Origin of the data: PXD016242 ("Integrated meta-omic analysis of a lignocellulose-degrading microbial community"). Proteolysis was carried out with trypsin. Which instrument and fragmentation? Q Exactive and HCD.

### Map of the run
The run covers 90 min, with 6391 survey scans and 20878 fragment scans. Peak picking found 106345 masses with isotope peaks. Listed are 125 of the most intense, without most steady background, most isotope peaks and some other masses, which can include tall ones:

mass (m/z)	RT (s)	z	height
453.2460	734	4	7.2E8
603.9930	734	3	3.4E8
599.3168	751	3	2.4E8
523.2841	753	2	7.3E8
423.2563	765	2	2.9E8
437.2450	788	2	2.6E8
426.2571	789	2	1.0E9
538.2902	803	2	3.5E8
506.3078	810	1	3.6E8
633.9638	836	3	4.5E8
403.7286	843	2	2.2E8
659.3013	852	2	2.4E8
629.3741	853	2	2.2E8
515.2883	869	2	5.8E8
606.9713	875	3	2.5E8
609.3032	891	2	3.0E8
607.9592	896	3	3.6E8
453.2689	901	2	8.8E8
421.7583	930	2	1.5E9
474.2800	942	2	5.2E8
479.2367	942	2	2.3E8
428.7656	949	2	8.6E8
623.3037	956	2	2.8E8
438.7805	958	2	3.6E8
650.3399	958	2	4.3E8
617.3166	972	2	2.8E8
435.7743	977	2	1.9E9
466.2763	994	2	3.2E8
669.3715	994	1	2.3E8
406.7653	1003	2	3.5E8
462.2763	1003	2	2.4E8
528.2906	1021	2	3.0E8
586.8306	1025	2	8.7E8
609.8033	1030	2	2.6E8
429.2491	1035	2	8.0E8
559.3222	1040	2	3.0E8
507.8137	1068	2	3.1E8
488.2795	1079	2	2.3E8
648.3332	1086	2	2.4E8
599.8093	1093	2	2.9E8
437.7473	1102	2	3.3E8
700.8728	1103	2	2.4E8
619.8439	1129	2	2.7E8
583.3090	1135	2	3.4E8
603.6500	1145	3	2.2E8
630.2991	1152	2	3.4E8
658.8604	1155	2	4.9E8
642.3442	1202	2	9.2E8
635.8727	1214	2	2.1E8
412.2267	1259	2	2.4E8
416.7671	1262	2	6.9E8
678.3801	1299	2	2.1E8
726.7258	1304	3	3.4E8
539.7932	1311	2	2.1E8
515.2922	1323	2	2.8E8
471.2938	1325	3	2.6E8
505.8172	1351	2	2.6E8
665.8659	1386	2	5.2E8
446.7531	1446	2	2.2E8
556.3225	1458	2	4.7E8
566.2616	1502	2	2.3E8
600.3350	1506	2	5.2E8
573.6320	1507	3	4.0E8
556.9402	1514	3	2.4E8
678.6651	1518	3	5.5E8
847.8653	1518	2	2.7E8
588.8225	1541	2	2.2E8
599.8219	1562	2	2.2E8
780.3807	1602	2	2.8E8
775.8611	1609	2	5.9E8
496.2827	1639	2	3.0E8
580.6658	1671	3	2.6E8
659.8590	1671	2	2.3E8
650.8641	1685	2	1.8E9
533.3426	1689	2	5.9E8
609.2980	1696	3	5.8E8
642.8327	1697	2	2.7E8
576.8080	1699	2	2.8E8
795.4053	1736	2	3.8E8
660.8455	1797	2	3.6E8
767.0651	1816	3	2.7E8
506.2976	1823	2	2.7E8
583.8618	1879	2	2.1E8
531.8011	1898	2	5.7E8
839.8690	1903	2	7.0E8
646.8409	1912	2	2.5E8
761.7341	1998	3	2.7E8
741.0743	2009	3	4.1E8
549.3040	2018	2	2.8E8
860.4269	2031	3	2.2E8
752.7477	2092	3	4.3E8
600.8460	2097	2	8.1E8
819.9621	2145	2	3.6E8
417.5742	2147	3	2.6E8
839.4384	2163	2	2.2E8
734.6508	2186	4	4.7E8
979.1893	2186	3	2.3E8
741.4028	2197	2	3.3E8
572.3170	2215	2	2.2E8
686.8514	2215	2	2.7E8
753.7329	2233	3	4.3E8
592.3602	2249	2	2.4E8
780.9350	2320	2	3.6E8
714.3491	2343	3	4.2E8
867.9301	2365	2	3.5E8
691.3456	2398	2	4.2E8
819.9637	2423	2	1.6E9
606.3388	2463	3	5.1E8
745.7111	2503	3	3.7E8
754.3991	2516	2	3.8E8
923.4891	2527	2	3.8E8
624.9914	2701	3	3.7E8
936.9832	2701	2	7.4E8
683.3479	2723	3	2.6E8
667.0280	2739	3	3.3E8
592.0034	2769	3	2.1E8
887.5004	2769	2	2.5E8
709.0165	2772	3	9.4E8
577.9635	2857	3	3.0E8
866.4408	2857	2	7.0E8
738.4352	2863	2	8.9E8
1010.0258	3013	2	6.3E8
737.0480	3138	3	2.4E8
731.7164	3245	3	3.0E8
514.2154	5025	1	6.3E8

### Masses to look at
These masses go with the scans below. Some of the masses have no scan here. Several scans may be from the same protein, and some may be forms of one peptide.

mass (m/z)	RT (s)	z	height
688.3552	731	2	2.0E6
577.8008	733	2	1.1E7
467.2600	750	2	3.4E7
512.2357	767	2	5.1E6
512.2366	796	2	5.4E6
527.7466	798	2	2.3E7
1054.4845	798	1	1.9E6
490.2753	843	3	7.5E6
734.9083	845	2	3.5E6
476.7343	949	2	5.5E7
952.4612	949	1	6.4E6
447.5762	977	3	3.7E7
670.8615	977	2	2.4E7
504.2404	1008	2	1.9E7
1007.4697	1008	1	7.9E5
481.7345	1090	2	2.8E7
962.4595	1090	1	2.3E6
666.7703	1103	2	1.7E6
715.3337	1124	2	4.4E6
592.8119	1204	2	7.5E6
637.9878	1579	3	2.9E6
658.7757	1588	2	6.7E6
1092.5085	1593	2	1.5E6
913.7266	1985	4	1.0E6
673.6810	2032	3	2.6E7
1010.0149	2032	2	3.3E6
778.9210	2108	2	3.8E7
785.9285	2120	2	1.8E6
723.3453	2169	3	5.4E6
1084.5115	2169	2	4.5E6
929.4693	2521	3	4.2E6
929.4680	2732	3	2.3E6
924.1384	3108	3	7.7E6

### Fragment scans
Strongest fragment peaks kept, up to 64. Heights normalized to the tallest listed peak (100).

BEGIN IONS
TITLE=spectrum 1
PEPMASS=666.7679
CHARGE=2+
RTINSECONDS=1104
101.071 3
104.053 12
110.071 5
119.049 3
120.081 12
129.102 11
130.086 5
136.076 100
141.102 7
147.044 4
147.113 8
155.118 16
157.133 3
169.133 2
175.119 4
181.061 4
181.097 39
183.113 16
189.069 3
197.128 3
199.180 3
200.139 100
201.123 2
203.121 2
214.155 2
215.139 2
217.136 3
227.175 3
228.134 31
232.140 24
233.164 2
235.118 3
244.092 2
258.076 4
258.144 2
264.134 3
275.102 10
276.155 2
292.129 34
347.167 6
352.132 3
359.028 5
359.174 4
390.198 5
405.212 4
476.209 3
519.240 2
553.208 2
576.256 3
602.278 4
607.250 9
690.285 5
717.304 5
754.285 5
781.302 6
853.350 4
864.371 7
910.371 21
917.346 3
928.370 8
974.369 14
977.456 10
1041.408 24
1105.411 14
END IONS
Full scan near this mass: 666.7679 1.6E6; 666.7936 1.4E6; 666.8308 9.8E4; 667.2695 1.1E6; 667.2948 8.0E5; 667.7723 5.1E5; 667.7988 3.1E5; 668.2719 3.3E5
Marked peaks:
175.119 → y1 +R
232.140 → y2 +G
347.167 → y3 +D
476.209 → y4 +E
607.250 → y5 +M
754.285 → y6 +M[Oxidation]
917.346 → y7 +Y
974.369 → y8 +G
1105.411 → y9 +M
553.208 → y9++
228.134 → b2 +NI
359.174 → b3 +M
690.285 → y6-CH4SO
853.350 → y7-CH4SO
910.371 → y8-CH4SO
1041.408 → y9-CH4SO
200.139 → a2
189.069 → internal-MG
352.132 → internal-MGY
104.053 → M immonium
136.076 → Y immonium
Peptide matches:
1. NIMGYM[Oxidation]MEDGR | good

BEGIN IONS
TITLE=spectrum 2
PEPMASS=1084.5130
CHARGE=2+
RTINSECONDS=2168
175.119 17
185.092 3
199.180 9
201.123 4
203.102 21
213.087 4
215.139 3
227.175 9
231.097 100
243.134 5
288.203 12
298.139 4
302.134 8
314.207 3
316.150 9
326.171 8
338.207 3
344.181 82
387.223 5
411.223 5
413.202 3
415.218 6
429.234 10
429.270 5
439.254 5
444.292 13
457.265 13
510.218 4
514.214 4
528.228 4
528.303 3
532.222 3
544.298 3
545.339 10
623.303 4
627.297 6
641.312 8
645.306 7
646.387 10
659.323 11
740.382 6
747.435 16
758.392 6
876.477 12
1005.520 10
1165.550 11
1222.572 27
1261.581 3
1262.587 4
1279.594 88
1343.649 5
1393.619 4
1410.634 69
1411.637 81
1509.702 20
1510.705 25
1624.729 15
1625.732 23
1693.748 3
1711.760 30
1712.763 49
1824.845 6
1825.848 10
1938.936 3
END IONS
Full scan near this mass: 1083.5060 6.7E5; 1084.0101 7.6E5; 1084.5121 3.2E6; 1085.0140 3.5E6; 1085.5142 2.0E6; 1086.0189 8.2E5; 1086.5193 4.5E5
Marked peaks:
175.119 → y1 +R
288.203 → y2 +I
444.292 → y4 +GV
545.339 → y5 +T
646.387 → y6 +T
747.435 → y7 +T
876.477 → y8 +E
1005.520 → y9 +E
1165.550 → y10 +C[Carbamidomethyl]
1222.572 → y11 +G
1279.594 → y12 +G
1410.634 → y13 +M
1509.702 → y14 +V
1624.729 → y15 +D
1711.760 → y16 +S
1824.845 → y17 +L
231.097 → b2 +TE
344.181 → b3 +L
457.265 → b4 +L
544.298 → b5 +S
659.323 → b6 +D
758.392 → b7 +V
1261.581 → y12-H2O
1393.619 → y13-NH3
1693.748 → y16-H2O
213.087 → b2-H2O
326.171 → b3-H2O
439.254 → b4-H2O
641.312 → b6-H2O
740.382 → b7-H2O
203.102 → a2
429.270 → a4
199.180 → internal-LL-CO
201.123 → internal-LS
215.139 → internal-EL-CO
227.175 → internal-LL
243.134 → internal-EL
298.139 → internal-LSD-H2O
302.134 → internal-SDV
314.207 → internal-LLS
316.150 → internal-LSD
415.218 → internal-LSDV
429.234 → internal-LLSD
1262.587 → y12-H2O isotope
1411.637 → y13 isotope
1510.705 → y14 isotope
1625.732 → y15 isotope
1712.763 → y16 isotope
1825.848 → y17 isotope
Peptide matches:
1. TELLSDVMGGC[Carbamidomethyl]EETTTGVIR | firm

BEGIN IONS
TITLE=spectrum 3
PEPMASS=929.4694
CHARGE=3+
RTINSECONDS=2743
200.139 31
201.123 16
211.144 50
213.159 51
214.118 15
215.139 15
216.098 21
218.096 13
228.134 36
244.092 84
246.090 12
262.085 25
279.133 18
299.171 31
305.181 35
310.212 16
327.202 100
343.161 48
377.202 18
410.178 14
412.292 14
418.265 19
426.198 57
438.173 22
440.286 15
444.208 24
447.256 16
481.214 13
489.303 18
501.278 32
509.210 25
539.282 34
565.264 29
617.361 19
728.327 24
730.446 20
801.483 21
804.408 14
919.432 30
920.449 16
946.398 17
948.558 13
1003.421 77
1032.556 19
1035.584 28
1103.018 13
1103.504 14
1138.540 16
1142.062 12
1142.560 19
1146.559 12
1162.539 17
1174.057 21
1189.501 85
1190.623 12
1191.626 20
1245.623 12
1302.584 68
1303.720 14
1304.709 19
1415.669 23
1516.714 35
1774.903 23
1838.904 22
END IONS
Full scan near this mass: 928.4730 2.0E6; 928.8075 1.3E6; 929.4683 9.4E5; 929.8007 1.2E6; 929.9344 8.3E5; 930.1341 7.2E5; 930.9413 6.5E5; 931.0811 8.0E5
Marked peaks:
305.181 → y3 +SAK
418.265 → y4 +L
489.303 → y5 +A
617.361 → y6 +Q
730.446 → y7 +L
801.483 → y8 +A
948.558 → y9 +F
1035.584 → y10 +S
1838.904 → y17
1103.018 → y21++
1138.540 → y22++ +A
1174.057 → y23++ +A
213.159 → b2 +LV
327.202 → b3 +N
440.286 → b4 +L
1245.623 → b13
200.139 → y2-H2O
201.123 → y2-NH3
1774.903 → y17-CH4SO
1142.062 → y23-CH4SO++
412.292 → a4
244.092 → internal-AGD
299.171 → internal-NLA
1142.560 → y23-CH4SO++ isotope
Peptide matches:
1. LVNLAAGDGHPAEIM[Oxidation]DMSFALQALSAK | tentative
2. LVNLAAGDGHPAEIMDM[Oxidation]SFALQALSAK | tentative
Same sequence; the site is what is uncertain.

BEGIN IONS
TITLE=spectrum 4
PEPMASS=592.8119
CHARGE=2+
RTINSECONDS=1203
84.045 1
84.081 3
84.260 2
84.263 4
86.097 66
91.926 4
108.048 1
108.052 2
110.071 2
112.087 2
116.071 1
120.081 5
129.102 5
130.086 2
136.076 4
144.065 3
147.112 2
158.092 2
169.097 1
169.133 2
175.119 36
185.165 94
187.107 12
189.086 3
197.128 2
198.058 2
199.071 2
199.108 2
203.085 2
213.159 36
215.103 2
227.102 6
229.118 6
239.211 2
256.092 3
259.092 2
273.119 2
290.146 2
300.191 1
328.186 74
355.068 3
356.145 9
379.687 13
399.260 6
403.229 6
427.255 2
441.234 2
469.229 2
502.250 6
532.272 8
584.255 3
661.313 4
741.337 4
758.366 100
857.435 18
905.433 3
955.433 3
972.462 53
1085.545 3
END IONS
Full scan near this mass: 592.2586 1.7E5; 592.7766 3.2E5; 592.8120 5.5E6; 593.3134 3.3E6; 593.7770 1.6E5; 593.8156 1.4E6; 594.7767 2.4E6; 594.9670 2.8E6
Marked peaks:
175.119 → y1 +R
290.146 → y2 +D
403.229 → y3 +I
532.272 → y4 +E
661.313 → y5 +E
758.366 → y6 +P
379.687 → y6++
857.435 → y7 +V
972.462 → y8 +D
1085.545 → y9 +I
213.159 → b2 +VI
328.186 → b3 +D
427.255 → b4 +V
158.092 → y1-NH3
273.119 → y2-NH3
741.337 → y6-NH3
955.433 → y8-NH3
185.165 → a2
300.191 → a3
399.260 → a4
169.133 → internal-VP-CO
187.107 → internal-DV-CO
197.128 → internal-VP
199.108 → internal-PE-CO
215.103 → internal-DV
227.102 → internal-PE
229.118 → internal-ID
259.092 → internal-EE
356.145 → internal-PEE
469.229 → internal-PEEI
584.255 → internal-PEEID
84.045 → E-H2O immonium
86.097 → L/I immonium
112.087 → R-NH3 immonium
Peptide matches:
1. VIDVPEEIDR | firm

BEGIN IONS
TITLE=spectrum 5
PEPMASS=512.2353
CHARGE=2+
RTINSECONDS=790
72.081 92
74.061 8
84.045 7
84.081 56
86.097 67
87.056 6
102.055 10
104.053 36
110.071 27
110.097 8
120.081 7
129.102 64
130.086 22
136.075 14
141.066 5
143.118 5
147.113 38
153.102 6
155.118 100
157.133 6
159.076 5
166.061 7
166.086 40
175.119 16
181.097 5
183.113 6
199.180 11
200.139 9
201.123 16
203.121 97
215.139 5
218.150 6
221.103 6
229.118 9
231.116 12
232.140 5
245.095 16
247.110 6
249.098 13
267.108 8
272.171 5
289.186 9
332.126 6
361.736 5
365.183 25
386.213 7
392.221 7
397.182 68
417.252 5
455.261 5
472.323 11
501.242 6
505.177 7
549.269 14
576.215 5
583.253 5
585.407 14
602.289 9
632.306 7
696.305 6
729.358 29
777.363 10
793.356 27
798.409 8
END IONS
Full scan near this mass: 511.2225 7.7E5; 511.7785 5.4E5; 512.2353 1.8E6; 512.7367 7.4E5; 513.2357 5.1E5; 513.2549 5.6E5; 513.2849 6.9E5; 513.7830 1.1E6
Marked peaks:
147.113 → y1 +K
218.150 → y2 +A
289.186 → y3 +A
549.269 → y5 +ME
696.305 → y6 +M[Oxidation]
793.356 → y7 +P
397.182 → y7++
231.116 → b2 +VM
129.102 → y1-H2O
130.086 → y1-NH3
200.139 → y2-H2O
201.123 → y2-NH3
632.306 → y6-CH4SO
729.358 → y7-CH4SO
365.183 → y7-CH4SO++
203.121 → a2
332.126 → internal-MEA
505.177 → internal-PM[Oxidation]ME
576.215 → internal-PM[Oxidation]MEA
72.081 → V immonium
84.045 → E-H2O immonium
84.081 → K-NH3 immonium
102.055 → E immonium
104.053 → M immonium
Peptide matches:
1. VMPM[Oxidation]MEAAK | firm

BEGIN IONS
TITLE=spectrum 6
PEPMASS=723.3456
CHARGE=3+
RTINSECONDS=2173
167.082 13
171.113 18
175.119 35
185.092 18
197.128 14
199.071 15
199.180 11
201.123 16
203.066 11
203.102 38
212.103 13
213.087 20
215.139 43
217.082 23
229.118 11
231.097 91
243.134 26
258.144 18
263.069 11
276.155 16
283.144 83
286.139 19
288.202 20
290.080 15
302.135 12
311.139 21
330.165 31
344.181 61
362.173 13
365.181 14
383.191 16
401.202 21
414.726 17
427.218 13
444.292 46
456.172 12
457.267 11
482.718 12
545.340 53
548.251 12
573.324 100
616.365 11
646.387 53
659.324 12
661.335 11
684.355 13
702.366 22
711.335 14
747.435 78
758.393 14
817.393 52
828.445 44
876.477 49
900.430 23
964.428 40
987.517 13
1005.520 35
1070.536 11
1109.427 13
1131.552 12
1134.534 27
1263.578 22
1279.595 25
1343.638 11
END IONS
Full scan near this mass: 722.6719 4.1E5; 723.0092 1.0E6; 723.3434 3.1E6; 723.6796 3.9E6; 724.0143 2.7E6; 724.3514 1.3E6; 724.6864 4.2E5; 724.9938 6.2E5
Same neutral mass as scan 2, in a different charge state and at about the same time. Recurring here: that scan's y2, y4, y5, y6, y7, y8, y9 and y12.
Marked peaks:
175.119 → y1 +R
288.202 → y2 +I
444.292 → y4 +GV
545.340 → y5 +T
646.387 → y6 +T
747.435 → y7 +T
876.477 → y8 +E
1005.520 → y9 +E
1279.595 → y12 +GGC[Carbamidomethyl]
231.097 → b2 +TE
344.181 → b3 +L
457.267 → b4 +L
659.324 → b6 +SD
758.393 → b7 +V
987.517 → y9-H2O
213.087 → b2-H2O
203.102 → a2
258.144 → internal-TGV
302.135 → internal-SDV
Peptide matches:
1. TELLSDVMGGC[Carbamidomethyl]EETTTGVIR | firm

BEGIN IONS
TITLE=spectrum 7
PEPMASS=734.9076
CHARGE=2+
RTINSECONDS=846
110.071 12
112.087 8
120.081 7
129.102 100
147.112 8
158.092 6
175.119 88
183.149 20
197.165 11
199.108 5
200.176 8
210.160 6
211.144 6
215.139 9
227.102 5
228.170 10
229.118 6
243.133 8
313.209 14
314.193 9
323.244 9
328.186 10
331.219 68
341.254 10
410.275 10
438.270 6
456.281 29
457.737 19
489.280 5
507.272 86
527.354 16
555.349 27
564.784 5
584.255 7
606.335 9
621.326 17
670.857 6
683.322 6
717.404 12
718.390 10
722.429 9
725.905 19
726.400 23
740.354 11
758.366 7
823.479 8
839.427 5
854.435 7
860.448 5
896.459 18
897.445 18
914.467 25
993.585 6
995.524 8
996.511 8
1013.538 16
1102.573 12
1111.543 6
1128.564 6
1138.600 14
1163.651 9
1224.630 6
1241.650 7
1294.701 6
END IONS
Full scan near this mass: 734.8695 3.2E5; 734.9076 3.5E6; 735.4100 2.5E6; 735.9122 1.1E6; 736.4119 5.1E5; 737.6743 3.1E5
Marked peaks:
175.119 → y1 +R
331.219 → y2 +R
914.467 → y7
457.737 → y7++
1013.538 → y8 +V
507.272 → y8++
1128.564 → y9 +D
564.784 → y9++
1241.650 → y10 +I
621.326 → y10++
670.857 → y11++ +V
228.170 → b2 +KV
341.254 → b3 +I
456.281 → b4 +D
555.349 → b5 +V
1138.600 → b10
1294.701 → b11 +R
158.092 → y1-NH3
313.209 → y2-H2O
314.193 → y2-NH3
896.459 → y7-H2O
897.445 → y7-NH3
995.524 → y8-H2O
996.511 → y8-NH3
1111.543 → y9-NH3
1224.630 → y10-NH3
210.160 → b2-H2O
211.144 → b2-NH3
323.244 → b3-H2O
438.270 → b4-H2O
200.176 → a2
527.354 → a5
725.905 → precursor-H2O++
726.400 → precursor-NH3++
199.108 → internal-PE-CO
215.139 → internal-EI-CO
227.102 → internal-PE
229.118 → internal-ID
243.133 → internal-EI
328.186 → internal-VID
584.255 → internal-PEEID
740.354 → internal-PEEIDR
112.087 → R-NH3 immonium
Peptide matches:
1. KVIDVPEEIDRR | firm

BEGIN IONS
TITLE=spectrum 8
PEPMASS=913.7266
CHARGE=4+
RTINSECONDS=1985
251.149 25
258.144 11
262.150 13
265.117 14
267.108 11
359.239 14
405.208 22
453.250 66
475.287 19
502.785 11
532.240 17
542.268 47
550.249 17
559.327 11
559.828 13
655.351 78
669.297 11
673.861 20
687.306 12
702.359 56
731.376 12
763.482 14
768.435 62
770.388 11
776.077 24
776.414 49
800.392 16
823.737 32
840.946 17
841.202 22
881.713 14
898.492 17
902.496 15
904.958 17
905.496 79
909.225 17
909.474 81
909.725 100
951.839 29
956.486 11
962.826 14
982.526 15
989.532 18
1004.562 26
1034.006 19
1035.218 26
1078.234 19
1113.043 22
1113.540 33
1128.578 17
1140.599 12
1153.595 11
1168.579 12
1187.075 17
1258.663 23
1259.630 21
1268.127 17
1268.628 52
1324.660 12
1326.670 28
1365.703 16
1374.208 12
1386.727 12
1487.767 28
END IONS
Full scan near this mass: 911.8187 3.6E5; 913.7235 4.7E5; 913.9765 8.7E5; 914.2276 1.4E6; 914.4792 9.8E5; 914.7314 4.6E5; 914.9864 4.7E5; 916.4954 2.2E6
Marked peaks:
405.208 → y3 +TER
542.268 → y4 +H
655.351 → y5 +L
768.435 → y6 +L
905.496 → y7 +H
453.250 → y7++
1004.562 → y8 +V
502.785 → y8++
559.327 → y9++ +L
673.861 → y12++ +GGD
731.376 → y13++ +D
776.077 → y21+++
550.249 → b4
687.306 → b5 +H
800.392 → b6 +L
1326.670 → b11
1153.595 → b20++
1268.127 → b23++ +GGD
1324.660 → b24++ +L
1374.208 → b25++ +V
532.240 → b4-H2O
669.297 → b5-H2O
265.117 → a2
909.225 → precursor-H2O++++
909.474 → precursor-NH3++++
251.149 → internal-HL
258.144 → internal-KE
267.108 → internal-EH
559.828 → y9++ isotope
776.414 → y21+++ isotope
909.725 → precursor-NH3++++ isotope
Peptide matches:
1. EYKEHLNLALDGRPNIVIDDGGDLVHLLHTER | good
Another precursor seems to contribute: AGVITQDQLENALSIQK (2+), giving y4 475.287, y8 902.496, y11 1258.663, y12 1386.727, y13 1487.767

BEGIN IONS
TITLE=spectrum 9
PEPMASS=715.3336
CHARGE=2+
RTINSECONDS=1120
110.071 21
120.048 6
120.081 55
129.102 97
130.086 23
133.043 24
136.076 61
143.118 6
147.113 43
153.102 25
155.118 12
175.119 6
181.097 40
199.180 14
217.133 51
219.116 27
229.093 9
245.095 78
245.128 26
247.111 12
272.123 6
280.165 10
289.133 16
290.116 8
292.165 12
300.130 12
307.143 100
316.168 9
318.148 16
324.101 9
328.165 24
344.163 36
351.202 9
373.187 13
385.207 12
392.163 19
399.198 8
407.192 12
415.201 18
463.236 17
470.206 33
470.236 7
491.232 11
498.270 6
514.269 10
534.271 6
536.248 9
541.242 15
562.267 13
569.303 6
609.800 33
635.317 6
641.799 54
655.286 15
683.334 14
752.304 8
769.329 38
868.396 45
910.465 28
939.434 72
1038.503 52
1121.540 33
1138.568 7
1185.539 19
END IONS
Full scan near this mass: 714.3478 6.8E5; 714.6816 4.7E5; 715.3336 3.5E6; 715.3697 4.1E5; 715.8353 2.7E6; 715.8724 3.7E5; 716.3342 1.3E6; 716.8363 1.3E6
Marked peaks:
147.113 → y1 +K
307.143 → y2 +C[Carbamidomethyl]
470.206 → y3 +Y
541.242 → y4 +A
655.286 → y5 +N
769.329 → y6 +N
868.396 → y7 +V
939.434 → y8 +A
1038.503 → y9 +V
1185.539 → y10 +M[Oxidation]
641.799 → y11++ +P
245.128 → b2 +FP
392.163 → b3 +M[Oxidation]
491.232 → b4 +V
562.267 → b5 +A
129.102 → y1-H2O
130.086 → y1-NH3
289.133 → y2-H2O
290.116 → y2-NH3
752.304 → y6-NH3
1121.540 → y10-CH4SO
609.800 → y11-CH4SO++
328.165 → b3-CH4SO
498.270 → b5-CH4SO
217.133 → a2
463.236 → a4
534.271 → a5
683.334 → precursor-CH4SO++
219.116 → internal-M[Oxidation]V-CO
229.093 → internal-NN
245.095 → internal-PM[Oxidation]
247.111 → internal-M[Oxidation]V
300.130 → internal-NNA
318.148 → internal-M[Oxidation]VA
324.101 → internal-YC[Carbamidomethyl]
344.163 → internal-PM[Oxidation]V
399.198 → internal-AVNN
415.201 → internal-PM[Oxidation]VA
514.269 → internal-PM[Oxidation]VAV
120.081 → F immonium
133.043 → C(cam) immonium
136.076 → Y immonium
Peptide matches:
1. FPM[Oxidation]VAVNNAYC[Carbamidomethyl]K | firm

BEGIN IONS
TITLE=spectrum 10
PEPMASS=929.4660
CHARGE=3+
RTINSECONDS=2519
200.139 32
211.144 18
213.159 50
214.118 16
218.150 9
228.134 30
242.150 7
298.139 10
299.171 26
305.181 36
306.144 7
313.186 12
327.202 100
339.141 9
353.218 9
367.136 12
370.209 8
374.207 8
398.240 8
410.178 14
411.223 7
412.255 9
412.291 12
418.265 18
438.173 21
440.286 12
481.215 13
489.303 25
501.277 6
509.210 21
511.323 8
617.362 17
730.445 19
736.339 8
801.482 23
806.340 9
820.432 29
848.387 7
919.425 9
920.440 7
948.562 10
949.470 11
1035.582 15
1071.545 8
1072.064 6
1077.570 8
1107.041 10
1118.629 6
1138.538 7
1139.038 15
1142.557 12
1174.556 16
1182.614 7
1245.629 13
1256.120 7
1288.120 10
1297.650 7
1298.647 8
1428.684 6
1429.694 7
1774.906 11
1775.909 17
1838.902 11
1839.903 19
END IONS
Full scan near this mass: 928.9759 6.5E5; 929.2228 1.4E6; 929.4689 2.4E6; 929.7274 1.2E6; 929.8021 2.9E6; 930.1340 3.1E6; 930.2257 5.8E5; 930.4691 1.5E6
Marked peaks:
218.150 → y2 +AK
305.181 → y3 +S
418.265 → y4 +L
489.303 → y5 +A
617.362 → y6 +Q
730.445 → y7 +L
801.482 → y8 +A
1035.582 → y10 +SF
1182.614 → y11 +M[Oxidation]
1297.650 → y12 +D
1428.684 → y13 +M
1838.902 → y17
1138.538 → y22++
213.159 → b2 +LV
327.202 → b3 +N
440.286 → b4 +L
511.323 → b5 +A
1245.629 → b13
200.139 → y2-H2O
1774.906 → y17-CH4SO
412.291 → a4
214.118 → internal-VN
228.134 → internal-NL
242.150 → internal-LQ
298.139 → internal-PAE
299.171 → internal-NLA
306.144 → internal-SFA
313.186 → internal-ALQ
367.136 → internal-GDGH
370.209 → internal-NLAA
398.240 → internal-VNLA
411.223 → internal-PAEI
1139.038 → y22++ isotope
1298.647 → y12 isotope
1429.694 → y13 isotope
1775.909 → y17-CH4SO isotope
1839.903 → y17 isotope
Peptide matches:
1. LVNLAAGDGHPAEIMDM[Oxidation]SFALQALSAK | firm

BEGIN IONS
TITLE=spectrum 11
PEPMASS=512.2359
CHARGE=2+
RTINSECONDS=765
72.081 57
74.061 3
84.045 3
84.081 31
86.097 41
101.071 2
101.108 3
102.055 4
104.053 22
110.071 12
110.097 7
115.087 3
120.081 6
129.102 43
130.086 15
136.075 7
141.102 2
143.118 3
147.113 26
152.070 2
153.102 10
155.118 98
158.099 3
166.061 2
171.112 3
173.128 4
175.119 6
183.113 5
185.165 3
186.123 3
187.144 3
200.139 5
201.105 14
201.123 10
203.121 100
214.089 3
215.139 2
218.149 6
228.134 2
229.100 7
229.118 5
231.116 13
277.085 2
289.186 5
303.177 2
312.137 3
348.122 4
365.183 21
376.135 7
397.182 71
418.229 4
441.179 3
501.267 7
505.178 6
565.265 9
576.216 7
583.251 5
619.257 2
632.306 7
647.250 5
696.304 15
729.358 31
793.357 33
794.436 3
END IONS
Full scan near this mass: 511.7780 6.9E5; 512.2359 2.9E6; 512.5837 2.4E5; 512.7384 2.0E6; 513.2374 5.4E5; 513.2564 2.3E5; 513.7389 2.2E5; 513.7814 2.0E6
The same precursor as scan 5 and at about the same time. A modification may sit on another residue here, which would move the fragments between the two sites. Shared peaks include scan 5's b2, y1, y2, y3, y6, y7 and y7++.
Marked peaks:
147.113 → y1 +K
218.149 → y2 +A
289.186 → y3 +A
418.229 → y4 +E
565.265 → y5 +M[Oxidation]
696.304 → y6 +M
793.357 → y7 +P
397.182 → y7++
231.116 → b2 +VM
129.102 → y1-H2O
130.086 → y1-NH3
200.139 → y2-H2O
201.123 → y2-NH3
201.105 → y4-NH3++
501.267 → y5-CH4SO
632.306 → y6-CH4SO
729.358 → y7-CH4SO
365.183 → y7-CH4SO++
203.121 → a2
229.100 → internal-MP
277.085 → internal-M[Oxidation]E
348.122 → internal-M[Oxidation]EA
376.135 → internal-PMM[Oxidation]
505.178 → internal-PMM[Oxidation]E
576.216 → internal-PMM[Oxidation]EA
647.250 → internal-PMM[Oxidation]EAA
72.081 → V immonium
84.045 → E-H2O immonium
84.081 → K-NH3 immonium
101.108 → K immonium
102.055 → E immonium
104.053 → M immonium
Peptide matches:
1. VMPMM[Oxidation]EAAK | good

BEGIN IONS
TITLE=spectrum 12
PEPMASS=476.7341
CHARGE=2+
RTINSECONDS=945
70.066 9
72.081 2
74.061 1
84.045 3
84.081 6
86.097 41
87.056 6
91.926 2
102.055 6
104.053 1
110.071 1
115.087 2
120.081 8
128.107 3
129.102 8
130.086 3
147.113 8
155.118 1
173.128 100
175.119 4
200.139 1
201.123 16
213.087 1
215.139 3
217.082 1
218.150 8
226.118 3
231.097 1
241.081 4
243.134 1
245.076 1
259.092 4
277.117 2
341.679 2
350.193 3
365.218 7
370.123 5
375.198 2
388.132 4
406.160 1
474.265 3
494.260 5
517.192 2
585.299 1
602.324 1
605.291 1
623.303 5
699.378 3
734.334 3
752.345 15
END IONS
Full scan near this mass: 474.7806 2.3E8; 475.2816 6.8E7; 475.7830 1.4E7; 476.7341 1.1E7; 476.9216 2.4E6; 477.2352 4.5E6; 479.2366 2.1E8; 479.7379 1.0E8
Marked peaks:
147.113 → y1 +K
218.150 → y2 +A
365.218 → y3 +F
494.260 → y4 +E
623.303 → y5 +E
752.345 → y6 +E
201.123 → b2 +SL
129.102 → y1-H2O
130.086 → y1-NH3
200.139 → y2-H2O
605.291 → y5-H2O
734.334 → y6-H2O
173.128 → a2
215.139 → internal-LE-CO
231.097 → internal-EE-CO
241.081 → internal-EE-H2O
243.134 → internal-LE
259.092 → internal-EE
277.117 → internal-EF
370.123 → internal-EEE-H2O
388.132 → internal-EEE
406.160 → internal-EEF
84.045 → E-H2O immonium
84.081 → K-NH3 immonium
86.097 → L/I immonium
102.055 → E immonium
120.081 → F immonium
Peptide matches:
1. SLEEEFAK | firm

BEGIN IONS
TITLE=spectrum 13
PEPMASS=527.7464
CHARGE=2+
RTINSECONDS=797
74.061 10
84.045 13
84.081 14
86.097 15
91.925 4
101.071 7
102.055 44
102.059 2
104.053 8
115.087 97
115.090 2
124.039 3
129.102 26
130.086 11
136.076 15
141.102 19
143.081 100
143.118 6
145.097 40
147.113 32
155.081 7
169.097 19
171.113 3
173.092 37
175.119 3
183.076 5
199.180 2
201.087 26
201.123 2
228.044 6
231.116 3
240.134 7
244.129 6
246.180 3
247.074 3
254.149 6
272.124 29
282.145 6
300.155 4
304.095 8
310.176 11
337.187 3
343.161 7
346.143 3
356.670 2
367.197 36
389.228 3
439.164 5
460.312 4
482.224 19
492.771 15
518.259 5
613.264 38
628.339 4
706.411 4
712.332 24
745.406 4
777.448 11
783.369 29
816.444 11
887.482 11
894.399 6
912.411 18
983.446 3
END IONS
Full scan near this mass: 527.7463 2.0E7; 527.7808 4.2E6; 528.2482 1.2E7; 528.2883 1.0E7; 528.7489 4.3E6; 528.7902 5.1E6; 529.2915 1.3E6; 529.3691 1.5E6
Marked peaks:
147.113 → y1 +K
310.176 → y2 +Y
367.197 → y3 +G
482.224 → y4 +D
613.264 → y5 +M
712.332 → y6 +V
356.670 → y6++
783.369 → y7 +A
912.411 → y8 +E
983.446 → y9 +A
143.081 → b2 +AA
272.124 → b3 +E
343.161 → b4 +A
129.102 → y1-H2O
130.086 → y1-NH3
894.399 → y8-H2O
115.087 → a2
244.129 → a3
143.118 → internal-AV-CO
171.113 → internal-AV
173.092 → internal-AE-CO
183.076 → internal-AE-H2O
201.087 → internal-AE
231.116 → internal-VM
247.074 → internal-MD
282.145 → internal-EAV-H2O
300.155 → internal-EAV
304.095 → internal-MDG
346.143 → internal-VMD
84.045 → E-H2O immonium
84.081 → K-NH3 immonium
102.055 → E immonium
104.053 → M immonium
136.076 → Y immonium
Peptide matches:
1. AAEAVMDGYK | firm
Another precursor seems to contribute: APAAELQEVK (2+), giving b2 169.097, b3 240.134, y2 246.180, y6 745.406, y7 816.444, y8 887.482

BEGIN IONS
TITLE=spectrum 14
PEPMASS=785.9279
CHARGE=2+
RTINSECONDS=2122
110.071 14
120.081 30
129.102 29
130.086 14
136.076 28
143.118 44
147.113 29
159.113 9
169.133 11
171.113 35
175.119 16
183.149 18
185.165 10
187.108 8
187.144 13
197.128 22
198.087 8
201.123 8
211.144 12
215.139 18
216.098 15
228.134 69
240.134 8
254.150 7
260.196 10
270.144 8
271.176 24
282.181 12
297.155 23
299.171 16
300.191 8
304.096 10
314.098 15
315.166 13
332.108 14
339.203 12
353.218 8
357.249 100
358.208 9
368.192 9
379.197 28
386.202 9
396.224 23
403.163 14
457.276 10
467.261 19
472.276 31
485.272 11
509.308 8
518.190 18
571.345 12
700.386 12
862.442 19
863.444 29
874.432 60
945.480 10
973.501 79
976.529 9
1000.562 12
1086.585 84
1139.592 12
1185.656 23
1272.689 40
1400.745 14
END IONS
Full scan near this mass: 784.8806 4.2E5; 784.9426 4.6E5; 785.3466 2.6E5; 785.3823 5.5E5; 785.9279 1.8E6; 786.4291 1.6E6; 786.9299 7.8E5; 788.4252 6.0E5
Marked peaks:
147.113 → y1 +K
260.196 → y2 +I
357.249 → y3 +P
472.276 → y4 +D
571.345 → y5 +V
700.386 → y6 +E
874.432 → y7 +C[Propionamide]
973.501 → y8 +V
1086.585 → y9 +I
1185.656 → y10 +V
1272.689 → y11 +S
1400.745 → y13 +GA
171.113 → b2 +GL
228.134 → b3 +G
299.171 → b4 +A
386.202 → b5 +S
485.272 → b6 +V
129.102 → y1-H2O
130.086 → y1-NH3
368.192 → b5-H2O
467.261 → b6-H2O
143.118 → a2
271.176 → a4
358.208 → a5
457.276 → a6
159.113 → internal-SV-CO
183.149 → internal-PI-CO
187.108 → internal-SV
198.087 → internal-GAS-H2O
211.144 → internal-PI
216.098 → internal-GAS
282.181 → internal-SVI-H2O
300.191 → internal-SVI
304.096 → internal-C[Propionamide]E
315.166 → internal-GASV
403.163 → internal-VC[Propionamide]E
518.190 → internal-C[Propionamide]EVD
Peptide matches:
1. GLGASVIVC[Propionamide]EVDPIK | good

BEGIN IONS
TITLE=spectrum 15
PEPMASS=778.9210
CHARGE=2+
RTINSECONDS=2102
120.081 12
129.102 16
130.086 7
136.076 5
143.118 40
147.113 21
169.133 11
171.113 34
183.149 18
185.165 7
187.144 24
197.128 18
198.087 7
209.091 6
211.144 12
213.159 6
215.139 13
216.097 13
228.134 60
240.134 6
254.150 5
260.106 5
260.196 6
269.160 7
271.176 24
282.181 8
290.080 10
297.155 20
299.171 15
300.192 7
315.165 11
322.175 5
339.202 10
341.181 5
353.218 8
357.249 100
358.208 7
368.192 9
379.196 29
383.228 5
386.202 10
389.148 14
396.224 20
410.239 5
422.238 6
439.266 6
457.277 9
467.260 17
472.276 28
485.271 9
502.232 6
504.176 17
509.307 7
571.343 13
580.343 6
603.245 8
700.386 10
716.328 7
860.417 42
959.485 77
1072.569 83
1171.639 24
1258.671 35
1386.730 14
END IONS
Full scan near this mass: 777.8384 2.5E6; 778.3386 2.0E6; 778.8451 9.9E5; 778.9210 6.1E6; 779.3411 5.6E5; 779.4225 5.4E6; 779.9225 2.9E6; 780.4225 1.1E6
Compared with scan 14, the neutral mass is about 14.01 Da lighter. Recurring here: that scan's b5, b6, y1, y2, y3, y4, y5 and y6. Shifted by that mass: scan 14's y7 to 860.417, y8 to 959.485, y9 to 1072.569, y10 to 1171.639, y11 to 1258.671.
Marked peaks:
147.113 → y1 +K
260.196 → y2 +I
357.249 → y3 +P
472.276 → y4 +D
571.343 → y5 +V
700.386 → y6 +E
860.417 → y7 +C[Carbamidomethyl]
959.485 → y8 +V
1072.569 → y9 +I
1171.639 → y10 +V
1258.671 → y11 +S
1386.730 → y13 +GA
171.113 → b2 +GL
228.134 → b3 +G
299.171 → b4 +A
386.202 → b5 +S
485.271 → b6 +V
129.102 → y1-H2O
130.086 → y1-NH3
368.192 → b5-H2O
467.260 → b6-H2O
580.343 → b7-H2O
143.118 → a2
271.176 → a4
358.208 → a5
457.277 → a6
183.149 → internal-PI-CO
185.165 → internal-VI-CO
198.087 → internal-GAS-H2O
211.144 → internal-PI
213.159 → internal-VI
216.097 → internal-GAS
260.106 → internal-VC[Carbamidomethyl]
282.181 → internal-SVI-H2O
290.080 → internal-C[Carbamidomethyl]E
300.192 → internal-SVI
315.165 → internal-GASV
389.148 → internal-VC[Carbamidomethyl]E
502.232 → internal-IVC[Carbamidomethyl]E
504.176 → internal-C[Carbamidomethyl]EVD
Peptide matches:
1. GLGASVIVC[Carbamidomethyl]EVDPIK | firm

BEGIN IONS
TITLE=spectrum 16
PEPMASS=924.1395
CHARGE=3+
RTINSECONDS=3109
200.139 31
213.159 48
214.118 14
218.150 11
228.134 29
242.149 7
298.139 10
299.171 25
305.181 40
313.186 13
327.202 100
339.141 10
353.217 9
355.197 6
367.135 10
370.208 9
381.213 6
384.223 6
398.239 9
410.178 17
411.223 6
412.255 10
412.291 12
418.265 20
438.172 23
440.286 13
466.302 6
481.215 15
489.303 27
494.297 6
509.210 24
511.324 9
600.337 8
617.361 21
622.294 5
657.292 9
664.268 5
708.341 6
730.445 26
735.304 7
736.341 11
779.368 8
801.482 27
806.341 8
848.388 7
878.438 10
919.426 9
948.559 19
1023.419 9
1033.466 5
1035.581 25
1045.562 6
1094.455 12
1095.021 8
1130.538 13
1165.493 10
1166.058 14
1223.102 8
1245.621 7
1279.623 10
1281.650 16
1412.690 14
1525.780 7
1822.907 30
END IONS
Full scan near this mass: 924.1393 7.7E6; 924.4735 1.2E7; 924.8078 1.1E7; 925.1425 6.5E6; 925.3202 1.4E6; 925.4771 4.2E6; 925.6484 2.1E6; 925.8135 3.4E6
Against scan 10, this peptide measures about 15.98 Da lighter. The peaks in common include scan 10's y2, y3, y4, y5, y6, y7, y8 and y10. Moved by the same mass, divided by the ion's charge: scan 10's y12 to 1281.650, y13 to 1412.690, y17 to 1822.907, y22++ to 1130.538.
Marked peaks:
218.150 → y2 +AK
305.181 → y3 +S
418.265 → y4 +L
489.303 → y5 +A
617.361 → y6 +Q
730.445 → y7 +L
801.482 → y8 +A
948.559 → y9 +F
1035.581 → y10 +S
1281.650 → y12 +DM
1412.690 → y13 +M
1525.780 → y14 +I
1822.907 → y17 +PAE
1095.021 → y21++
1130.538 → y22++ +A
1166.058 → y23++ +A
1279.623 → y25++ +NL
213.159 → b2 +LV
327.202 → b3 +N
440.286 → b4 +L
511.324 → b5 +A
1245.621 → b13
200.139 → y2-H2O
600.337 → y6-NH3
494.297 → b5-NH3
412.291 → a4
214.118 → internal-VN
228.134 → internal-NL
242.149 → internal-LQ
298.139 → internal-PAE
299.171 → internal-NLA
313.186 → internal-ALQ
367.135 → internal-GDGH
370.208 → internal-NLAA
384.223 → internal-ALQA
398.239 → internal-VNLA
411.223 → internal-PAEI
657.292 → internal-PAEIMD
Peptide matches:
1. LVNLAAGDGHPAEIMDMSFALQALSAK | firm

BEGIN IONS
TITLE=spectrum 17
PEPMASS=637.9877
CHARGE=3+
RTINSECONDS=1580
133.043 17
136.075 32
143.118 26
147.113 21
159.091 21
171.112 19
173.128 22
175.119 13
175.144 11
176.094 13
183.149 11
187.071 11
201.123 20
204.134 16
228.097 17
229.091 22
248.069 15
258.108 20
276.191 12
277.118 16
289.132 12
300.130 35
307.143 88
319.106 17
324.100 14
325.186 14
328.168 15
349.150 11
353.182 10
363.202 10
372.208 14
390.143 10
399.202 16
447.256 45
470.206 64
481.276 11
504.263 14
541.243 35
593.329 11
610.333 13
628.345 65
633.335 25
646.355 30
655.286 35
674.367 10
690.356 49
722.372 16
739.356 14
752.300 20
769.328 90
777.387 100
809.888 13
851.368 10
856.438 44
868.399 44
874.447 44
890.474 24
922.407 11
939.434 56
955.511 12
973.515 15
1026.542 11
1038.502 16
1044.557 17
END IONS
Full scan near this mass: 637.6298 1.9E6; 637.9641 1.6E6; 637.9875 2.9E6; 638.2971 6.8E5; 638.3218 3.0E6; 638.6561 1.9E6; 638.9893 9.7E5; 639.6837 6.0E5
Compared with scan 9, this peptide measures about 482.29 Da heavier. The peaks in common include that scan's y2, y3, y4, y5, y6, y7, y8 and y9. Moved by the same mass: scan 9's b3 to 874.447 (b8 here), b4 to 973.515 (b9 here), b5 to 1044.557 (b10 here).
Marked peaks:
147.113 → y1 +K
307.143 → y2 +C[Carbamidomethyl]
470.206 → y3 +Y
541.243 → y4 +A
655.286 → y5 +N
769.328 → y6 +N
868.399 → y7 +V
939.434 → y8 +A
1038.502 → y9 +V
187.071 → b2 +EG
258.108 → b3 +A
646.355 → b6 +LKF
372.208 → b7++ +P
874.447 → b8 +M
973.515 → b9 +V
1044.557 → b10 +A
289.132 → y2-H2O
752.300 → y6-NH3
851.368 → y7-NH3
922.407 → y8-NH3
353.182 → b4-H2O
481.276 → b5-H2O
628.345 → b6-H2O
363.202 → b7-H2O++
856.438 → b8-H2O
955.511 → b9-H2O
1026.542 → b10-H2O
143.118 → internal-VA-CO
171.112 → internal-VA
229.091 → internal-NN
300.130 → internal-NNA
324.100 → internal-YC[Carbamidomethyl]
328.168 → internal-PMV
349.150 → internal-NAY
504.263 → internal-KFPM
133.043 → C(cam) immonium
136.075 → Y immonium
Peptide matches:
1. EGALKFPMVAVNNAYC[Carbamidomethyl]K | firm

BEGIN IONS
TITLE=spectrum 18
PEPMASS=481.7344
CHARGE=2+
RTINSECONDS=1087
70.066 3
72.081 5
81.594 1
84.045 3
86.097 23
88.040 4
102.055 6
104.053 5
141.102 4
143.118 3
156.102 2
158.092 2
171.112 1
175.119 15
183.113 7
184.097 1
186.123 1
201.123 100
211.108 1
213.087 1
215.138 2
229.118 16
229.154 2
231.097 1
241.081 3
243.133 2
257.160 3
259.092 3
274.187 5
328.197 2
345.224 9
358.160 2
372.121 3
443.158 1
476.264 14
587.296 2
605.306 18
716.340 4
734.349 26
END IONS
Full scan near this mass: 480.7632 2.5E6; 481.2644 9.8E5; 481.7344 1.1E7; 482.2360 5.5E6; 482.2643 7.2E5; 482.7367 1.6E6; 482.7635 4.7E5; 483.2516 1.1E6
Marked peaks:
175.119 → y1 +R
274.187 → y2 +V
345.224 → y3 +A
476.264 → y4 +M
605.306 → y5 +E
734.349 → y6 +E
229.118 → b2 +DL
358.160 → b3 +E
158.092 → y1-NH3
257.160 → y2-NH3
328.197 → y3-NH3
587.296 → y5-H2O
716.340 → y6-H2O
211.108 → b2-H2O
88.040 → a1
201.123 → a2
143.118 → internal-AV-CO
171.112 → internal-AV
215.138 → internal-LE-CO
231.097 → internal-EE-CO
241.081 → internal-EE-H2O
243.133 → internal-LE
259.092 → internal-EE
72.081 → V immonium
84.045 → E-H2O immonium
86.097 → L/I immonium
102.055 → E immonium
104.053 → M immonium
Peptide matches:
1. DLEEMAVR | firm

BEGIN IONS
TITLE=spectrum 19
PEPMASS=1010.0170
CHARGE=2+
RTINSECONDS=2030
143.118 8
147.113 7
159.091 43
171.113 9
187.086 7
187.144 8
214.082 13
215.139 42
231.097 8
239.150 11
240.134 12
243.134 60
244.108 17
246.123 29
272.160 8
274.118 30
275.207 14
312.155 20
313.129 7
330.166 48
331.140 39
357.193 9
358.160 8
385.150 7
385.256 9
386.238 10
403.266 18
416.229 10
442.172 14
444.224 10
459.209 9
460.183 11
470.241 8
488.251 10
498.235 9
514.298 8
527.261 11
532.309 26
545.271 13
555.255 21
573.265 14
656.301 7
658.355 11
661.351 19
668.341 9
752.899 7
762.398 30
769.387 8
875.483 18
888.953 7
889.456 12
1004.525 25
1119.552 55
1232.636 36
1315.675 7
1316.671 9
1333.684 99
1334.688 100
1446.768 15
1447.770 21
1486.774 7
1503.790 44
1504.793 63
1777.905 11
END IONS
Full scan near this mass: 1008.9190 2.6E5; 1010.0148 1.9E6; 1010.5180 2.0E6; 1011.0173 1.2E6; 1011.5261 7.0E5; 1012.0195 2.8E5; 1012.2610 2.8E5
Marked peaks:
147.113 → y1 +K
275.207 → y2 +K
403.266 → y3 +Q
532.309 → y4 +E
661.351 → y5 +E
762.398 → y6 +T
875.483 → y7 +L
1004.525 → y8 +E
1119.552 → y9 +D
1232.636 → y10 +I
1333.684 → y11 +T
1446.768 → y12 +I
1503.790 → y13 +G
888.953 → y15++ +SW
243.134 → b2 +LE
330.166 → b3 +S
573.265 → b5 +WG
385.256 → y3-H2O
386.238 → y3-NH3
514.298 → y4-H2O
1315.675 → y11-H2O
1486.774 → y13-NH3
312.155 → b3-H2O
498.235 → b4-H2O
555.255 → b5-H2O
668.341 → b6-H2O
769.387 → b7-H2O
215.139 → a2
545.271 → a5
143.118 → internal-GI-CO
171.113 → internal-GI
231.097 → internal-TE
244.108 → internal-WG
246.123 → internal-SW-CO
272.160 → internal-GIT
274.118 → internal-SW
313.129 → internal-SWG-H2O
331.140 → internal-SWG
357.193 → internal-WGI
358.160 → internal-IDE
444.224 → internal-SWGI
459.209 → internal-TIDE
460.183 → internal-ESWG
159.091 → W immonium
889.456 → y15++ isotope
1316.671 → y11-H2O isotope
1334.688 → y11 isotope
1447.770 → y12 isotope
1504.793 → y13 isotope
Peptide matches:
1. LESWGITIDELTEEQKK | firm

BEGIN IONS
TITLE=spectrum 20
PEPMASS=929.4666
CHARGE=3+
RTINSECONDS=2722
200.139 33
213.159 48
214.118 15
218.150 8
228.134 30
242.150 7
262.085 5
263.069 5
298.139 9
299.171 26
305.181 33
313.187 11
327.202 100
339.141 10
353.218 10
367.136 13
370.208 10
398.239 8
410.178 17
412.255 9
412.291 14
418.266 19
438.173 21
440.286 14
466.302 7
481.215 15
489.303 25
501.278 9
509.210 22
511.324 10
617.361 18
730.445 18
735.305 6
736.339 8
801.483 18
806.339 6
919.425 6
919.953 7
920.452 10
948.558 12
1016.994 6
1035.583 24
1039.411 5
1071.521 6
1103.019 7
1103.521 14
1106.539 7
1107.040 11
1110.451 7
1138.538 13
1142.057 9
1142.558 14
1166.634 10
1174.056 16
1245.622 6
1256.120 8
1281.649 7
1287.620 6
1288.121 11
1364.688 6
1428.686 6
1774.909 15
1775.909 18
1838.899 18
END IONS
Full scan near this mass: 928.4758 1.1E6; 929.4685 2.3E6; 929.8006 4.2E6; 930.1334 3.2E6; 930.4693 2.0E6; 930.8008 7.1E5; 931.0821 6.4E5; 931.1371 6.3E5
Same precursor as scan 10, but 3 min later. A modification may sit on another residue here, which would move the fragments between the two sites. Recurring here: scan 10's y5, y6, y7, y8, y10, y13, y17 and y22++.
Marked peaks:
218.150 → y2 +AK
305.181 → y3 +S
418.266 → y4 +L
489.303 → y5 +A
617.361 → y6 +Q
730.445 → y7 +L
801.483 → y8 +A
948.558 → y9 +F
1035.583 → y10 +S
1166.634 → y11 +M
1281.649 → y12 +D
1428.686 → y13 +M[Oxidation]
1838.899 → y17
919.953 → y17++
1016.994 → y19++ +GH
1103.019 → y21++ +GD
1138.538 → y22++ +A
1174.056 → y23++ +A
1287.620 → y25++ +NL
213.159 → b2 +LV
327.202 → b3 +N
440.286 → b4 +L
511.324 → b5 +A
1245.622 → b13
200.139 → y2-H2O
1364.688 → y13-CH4SO
1774.909 → y17-CH4SO
1106.539 → y22-CH4SO++
1142.057 → y23-CH4SO++
412.291 → a4
214.118 → internal-VN
228.134 → internal-NL
242.150 → internal-LQ
263.069 → internal-M[Oxidation]D
298.139 → internal-PAE
299.171 → internal-NLA
313.187 → internal-ALQ
367.136 → internal-GDGH
370.208 → internal-NLAA
398.239 → internal-VNLA
920.452 → y17++ isotope
1103.521 → y21++ isotope
1107.040 → y22-CH4SO++ isotope
1142.558 → y23-CH4SO++ isotope
1288.121 → y25++ isotope
1775.909 → y17-CH4SO isotope
Peptide matches:
1. LVNLAAGDGHPAEIM[Oxidation]DMSFALQALSAK | firm

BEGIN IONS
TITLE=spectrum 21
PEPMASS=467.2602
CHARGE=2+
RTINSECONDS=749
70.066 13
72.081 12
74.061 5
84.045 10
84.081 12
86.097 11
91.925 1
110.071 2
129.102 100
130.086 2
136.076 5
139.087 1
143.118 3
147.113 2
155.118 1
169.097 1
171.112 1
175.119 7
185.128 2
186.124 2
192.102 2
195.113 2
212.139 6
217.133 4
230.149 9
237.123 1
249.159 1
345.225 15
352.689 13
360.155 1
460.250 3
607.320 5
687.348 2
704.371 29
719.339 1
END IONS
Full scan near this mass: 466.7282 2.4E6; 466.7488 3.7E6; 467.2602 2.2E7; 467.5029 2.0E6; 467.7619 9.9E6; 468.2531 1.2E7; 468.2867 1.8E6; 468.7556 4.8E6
Marked peaks:
175.119 → y1 +R
345.225 → y3 +GI
460.250 → y4 +D
607.320 → y5 +F
704.371 → y6 +P
352.689 → y6++
230.149 → b2 +TK
687.348 → y6-NH3
212.139 → b2-H2O
74.061 → a1
143.118 → internal-GI-CO
171.112 → internal-GI
360.155 → internal-PFD
70.066 → P immonium
84.081 → K-NH3 immonium
86.097 → L/I immonium
Peptide matches:
1. TKPFDGIR | good

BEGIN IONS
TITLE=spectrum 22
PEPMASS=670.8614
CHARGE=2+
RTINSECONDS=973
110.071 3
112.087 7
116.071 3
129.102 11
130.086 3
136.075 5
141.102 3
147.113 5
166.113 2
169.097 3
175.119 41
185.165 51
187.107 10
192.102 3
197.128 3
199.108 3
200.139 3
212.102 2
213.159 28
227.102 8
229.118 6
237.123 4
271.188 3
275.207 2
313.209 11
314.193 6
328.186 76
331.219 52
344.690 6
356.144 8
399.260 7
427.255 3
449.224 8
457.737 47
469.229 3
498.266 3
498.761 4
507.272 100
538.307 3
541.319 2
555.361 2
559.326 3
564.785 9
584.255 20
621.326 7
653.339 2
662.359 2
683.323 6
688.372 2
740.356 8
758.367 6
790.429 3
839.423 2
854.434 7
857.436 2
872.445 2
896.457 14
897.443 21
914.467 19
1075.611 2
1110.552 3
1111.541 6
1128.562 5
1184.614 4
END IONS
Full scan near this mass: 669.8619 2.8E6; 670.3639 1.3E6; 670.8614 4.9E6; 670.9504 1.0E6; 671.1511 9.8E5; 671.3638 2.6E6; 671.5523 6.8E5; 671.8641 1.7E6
Relative to scan 7, the neutral mass is about 128.09 Da lighter. Shared peaks include scan 7's y1, y2, y7, y7++, y8++, y9, y9++ and y10++. Shifted by that mass: scan 7's b3 to 213.159 (b2 here), b4 to 328.186 (b3 here), b5 to 427.255 (b4 here).
Marked peaks:
175.119 → y1 +R
331.219 → y2 +R
559.326 → y4 +ID
688.372 → y5 +E
344.690 → y5++
914.467 → y7 +PE
457.737 → y7++
507.272 → y8++ +V
1128.562 → y9 +D
564.785 → y9++
621.326 → y10++ +I
213.159 → b2 +VI
328.186 → b3 +D
427.255 → b4 +V
313.209 → y2-H2O
314.193 → y2-NH3
541.319 → y4-H2O
896.457 → y7-H2O
897.443 → y7-NH3
449.224 → y7-NH3++
498.266 → y8-H2O++
498.761 → y8-NH3++
1110.552 → y9-H2O
1111.541 → y9-NH3
185.165 → a2
399.260 → a4
197.128 → internal-VP
199.108 → internal-PE-CO
227.102 → internal-PE
229.118 → internal-ID
356.144 → internal-PEE
469.229 → internal-PEEI
584.255 → internal-PEEID
740.356 → internal-PEEIDR
112.087 → R-NH3 immonium
Peptide matches:
1. VIDVPEEIDRR | firm

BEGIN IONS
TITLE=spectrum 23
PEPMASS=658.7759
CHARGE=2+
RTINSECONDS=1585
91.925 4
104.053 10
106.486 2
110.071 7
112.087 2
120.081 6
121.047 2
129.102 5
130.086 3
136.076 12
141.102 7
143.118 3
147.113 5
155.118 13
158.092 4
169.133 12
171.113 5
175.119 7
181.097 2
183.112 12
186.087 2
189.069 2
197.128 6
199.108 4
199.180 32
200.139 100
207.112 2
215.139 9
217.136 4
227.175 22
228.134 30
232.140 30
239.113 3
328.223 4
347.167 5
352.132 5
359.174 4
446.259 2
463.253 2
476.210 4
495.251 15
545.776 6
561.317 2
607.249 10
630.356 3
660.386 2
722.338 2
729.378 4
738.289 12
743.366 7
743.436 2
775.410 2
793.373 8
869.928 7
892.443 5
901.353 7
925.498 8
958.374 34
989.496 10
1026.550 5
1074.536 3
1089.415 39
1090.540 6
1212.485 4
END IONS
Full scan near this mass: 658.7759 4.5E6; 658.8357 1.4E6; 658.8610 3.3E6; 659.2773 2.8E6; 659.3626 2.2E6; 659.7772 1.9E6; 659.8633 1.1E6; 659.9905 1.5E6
Against scan 1, the neutral mass is about 15.98 Da lighter. Shared peaks include scan 1's b2, b3, y1, y2, y3, y4 and y5. Moved by the same mass: that scan's y6 to 738.289, y7 to 901.353, y8 to 958.374, y9 to 1089.415.
Marked peaks:
175.119 → y1 +R
232.140 → y2 +G
347.167 → y3 +D
476.210 → y4 +E
607.249 → y5 +M
738.289 → y6 +M
901.353 → y7 +Y
958.374 → y8 +G
1089.415 → y9 +M
228.134 → b2 +NI
359.174 → b3 +M
158.092 → y1-NH3
200.139 → a2
189.069 → internal-MG
352.132 → internal-MGY
104.053 → M immonium
112.087 → R-NH3 immonium
136.076 → Y immonium
Peptide matches:
1. NIMGYMMEDGR | firm
Another precursor seems to contribute: LITPVAM[Oxidation]EEGLK (2+), giving y1 147.113, b2 227.175, b3 328.223, y4 446.259, y6 722.338, y7 793.373, y8 892.443, y9 989.496, y10 1090.540

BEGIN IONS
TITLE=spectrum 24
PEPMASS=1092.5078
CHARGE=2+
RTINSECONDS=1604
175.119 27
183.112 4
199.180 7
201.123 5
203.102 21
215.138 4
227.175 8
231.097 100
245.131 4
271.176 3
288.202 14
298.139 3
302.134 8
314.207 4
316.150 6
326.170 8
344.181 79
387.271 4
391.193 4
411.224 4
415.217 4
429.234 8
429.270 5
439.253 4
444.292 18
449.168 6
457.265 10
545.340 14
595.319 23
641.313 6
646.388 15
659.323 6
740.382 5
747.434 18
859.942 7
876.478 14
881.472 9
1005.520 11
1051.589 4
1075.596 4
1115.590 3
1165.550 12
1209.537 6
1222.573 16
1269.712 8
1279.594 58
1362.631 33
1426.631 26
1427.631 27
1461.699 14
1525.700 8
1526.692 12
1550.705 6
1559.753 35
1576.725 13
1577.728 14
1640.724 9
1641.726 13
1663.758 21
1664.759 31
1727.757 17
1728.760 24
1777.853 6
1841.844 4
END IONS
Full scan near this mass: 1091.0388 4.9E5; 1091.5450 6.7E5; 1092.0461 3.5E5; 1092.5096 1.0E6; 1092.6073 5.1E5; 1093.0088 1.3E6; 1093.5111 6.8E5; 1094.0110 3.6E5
Relative to scan 6, this peptide measures about 15.99 Da heavier. The peaks in common include that scan's y2, y4, y5, y6, y7, y8, y9 and y12.
Marked peaks:
175.119 → y1 +R
288.202 → y2 +I
387.271 → y3 +V
444.292 → y4 +G
545.340 → y5 +T
646.388 → y6 +T
747.434 → y7 +T
876.478 → y8 +E
1005.520 → y9 +E
1165.550 → y10 +C[Carbamidomethyl]
1222.573 → y11 +G
1279.594 → y12 +G
1426.631 → y13 +M[Oxidation]
1525.700 → y14 +V
1640.724 → y15 +D
1727.757 → y16 +S
231.097 → b2 +TE
344.181 → b3 +L
457.265 → b4 +L
659.323 → b6 +SD
271.176 → y2-NH3
1362.631 → y13-CH4SO
1461.699 → y14-CH4SO
1576.725 → y15-CH4SO
1663.758 → y16-CH4SO
326.170 → b3-H2O
439.253 → b4-H2O
641.313 → b6-H2O
740.382 → b7-H2O
203.102 → a2
429.270 → a4
183.112 → internal-LS-H2O
199.180 → internal-LL-CO
201.123 → internal-LS
227.175 → internal-LL
298.139 → internal-LSD-H2O
302.134 → internal-SDV
314.207 → internal-LLS
316.150 → internal-LSD
415.217 → internal-LSDV
429.234 → internal-LLSD
449.168 → internal-SDVM[Oxidation]
1427.631 → y13 isotope
1526.692 → y14 isotope
1577.728 → y15-CH4SO isotope
1641.726 → y15 isotope
1664.759 → y16-CH4SO isotope
1728.760 → y16 isotope
Peptide matches:
1. TELLSDVM[Oxidation]GGC[Carbamidomethyl]EETTTGVIR | firm

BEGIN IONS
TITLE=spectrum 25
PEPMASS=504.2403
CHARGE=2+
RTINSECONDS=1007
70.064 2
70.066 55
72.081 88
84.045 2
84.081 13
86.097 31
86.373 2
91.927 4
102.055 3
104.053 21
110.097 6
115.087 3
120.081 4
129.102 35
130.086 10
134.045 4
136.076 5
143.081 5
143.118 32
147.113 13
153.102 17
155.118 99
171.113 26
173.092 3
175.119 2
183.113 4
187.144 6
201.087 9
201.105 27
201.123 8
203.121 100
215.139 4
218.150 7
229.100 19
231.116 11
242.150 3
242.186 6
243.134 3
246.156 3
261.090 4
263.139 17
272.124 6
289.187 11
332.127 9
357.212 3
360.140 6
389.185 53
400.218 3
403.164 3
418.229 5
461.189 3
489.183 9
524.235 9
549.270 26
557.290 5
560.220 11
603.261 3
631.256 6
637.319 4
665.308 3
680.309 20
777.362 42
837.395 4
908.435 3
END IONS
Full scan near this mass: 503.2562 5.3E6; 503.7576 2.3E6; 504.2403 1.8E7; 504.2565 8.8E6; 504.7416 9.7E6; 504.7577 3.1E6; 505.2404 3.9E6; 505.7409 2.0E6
Compared with scan 5, this peptide measures about 15.99 Da lighter. The peaks in common include scan 5's b2, y1, y2, y3 and y5. Shifted by that mass, divided by the ion's charge: that scan's y6 to 680.309, y7 to 777.362, y7++ to 389.185.
Marked peaks:
147.113 → y1 +K
218.150 → y2 +A
289.187 → y3 +A
418.229 → y4 +E
549.270 → y5 +M
680.309 → y6 +M
777.362 → y7 +P
389.185 → y7++
231.116 → b2 +VM
129.102 → y1-H2O
130.086 → y1-NH3
201.123 → y2-NH3
400.218 → y4-H2O
201.105 → y4-NH3++
203.121 → a2
115.087 → internal-AA-CO
143.081 → internal-AA
173.092 → internal-EA-CO
201.087 → internal-EA
229.100 → internal-MP
261.090 → internal-ME
272.124 → internal-EAA
332.127 → internal-MEA
360.140 → internal-MPM
403.164 → internal-MEAA
489.183 → internal-PMME
560.220 → internal-PMMEA
631.256 → internal-PMMEAA
70.066 → P immonium
72.081 → V immonium
84.045 → E-H2O immonium
84.081 → K-NH3 immonium
102.055 → E immonium
104.053 → M immonium
Peptide matches:
1. VMPMMEAAK | firm

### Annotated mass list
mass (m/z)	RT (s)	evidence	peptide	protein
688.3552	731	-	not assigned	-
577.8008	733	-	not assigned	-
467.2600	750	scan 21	TKPFDGIR	ahcY
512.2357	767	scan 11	VMPMM[Oxidation]EAAK	ahcY
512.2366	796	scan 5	VMPM[Oxidation]MEAAK	ahcY
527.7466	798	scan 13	AAEAVMDGYK	ahcY
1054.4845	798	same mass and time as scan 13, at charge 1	AAEAVMDGYK	ahcY
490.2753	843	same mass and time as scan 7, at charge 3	KVIDVPEEIDRR	ahcY
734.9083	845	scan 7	KVIDVPEEIDRR	ahcY
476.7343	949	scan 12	SLEEEFAK	ahcY
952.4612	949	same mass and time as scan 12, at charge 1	SLEEEFAK	ahcY
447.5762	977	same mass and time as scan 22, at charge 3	VIDVPEEIDRR	ahcY
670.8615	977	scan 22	VIDVPEEIDRR	ahcY
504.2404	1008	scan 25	VMPMMEAAK	ahcY
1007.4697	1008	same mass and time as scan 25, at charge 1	VMPMMEAAK	ahcY
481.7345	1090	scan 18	DLEEMAVR	ahcY
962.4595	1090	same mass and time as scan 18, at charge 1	DLEEMAVR	ahcY
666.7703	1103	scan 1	NIMGYM[Oxidation]MEDGR	ahcY
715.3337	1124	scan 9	FPM[Oxidation]VAVNNAYC[Carbamidomethyl]K	ahcY
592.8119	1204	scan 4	VIDVPEEIDR	ahcY
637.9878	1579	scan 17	EGALKFPMVAVNNAYC[Carbamidomethyl]K	ahcY
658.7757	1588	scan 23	NIMGYMMEDGR	ahcY
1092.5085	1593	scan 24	TELLSDVM[Oxidation]GGC[Carbamidomethyl]EETTTGVIR	ahcY
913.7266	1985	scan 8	EYKEHLNLALDGRPNIVIDDGGDLVHLLHTER	ahcY
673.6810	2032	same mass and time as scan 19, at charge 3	LESWGITIDELTEEQKK	ahcY
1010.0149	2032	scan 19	LESWGITIDELTEEQKK	ahcY
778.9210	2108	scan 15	GLGASVIVC[Carbamidomethyl]EVDPIK	ahcY
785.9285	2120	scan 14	GLGASVIVC[Propionamide]EVDPIK	ahcY
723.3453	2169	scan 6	TELLSDVMGGC[Carbamidomethyl]EETTTGVIR	ahcY
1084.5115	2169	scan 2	TELLSDVMGGC[Carbamidomethyl]EETTTGVIR	ahcY
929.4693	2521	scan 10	LVNLAAGDGHPAEIMDM[Oxidation]SFALQALSAK	ahcY
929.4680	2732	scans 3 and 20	LVNLAAGDGHPAEIM[Oxidation]DMSFALQALSAK	ahcY
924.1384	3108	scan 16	LVNLAAGDGHPAEIMDMSFALQALSAK	ahcY

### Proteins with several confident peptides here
- Scans 1, 2, 3, 4, 5, 6, 7, 8, 9, 10, 11, 12, 13, 14, 15, 16, 17, 18, 19, 20, 21, 22, 23, 24 and 25: 16 peptides of Adenosylhomocysteinase (ahcY, A3DEQ3, Acetivibrio thermocellus). These scans cover residues 30-45, 105-156, 163-179, 227-260, 303-310, 317-327, 337-363, 375-386 and 392-408 of its 414 residues.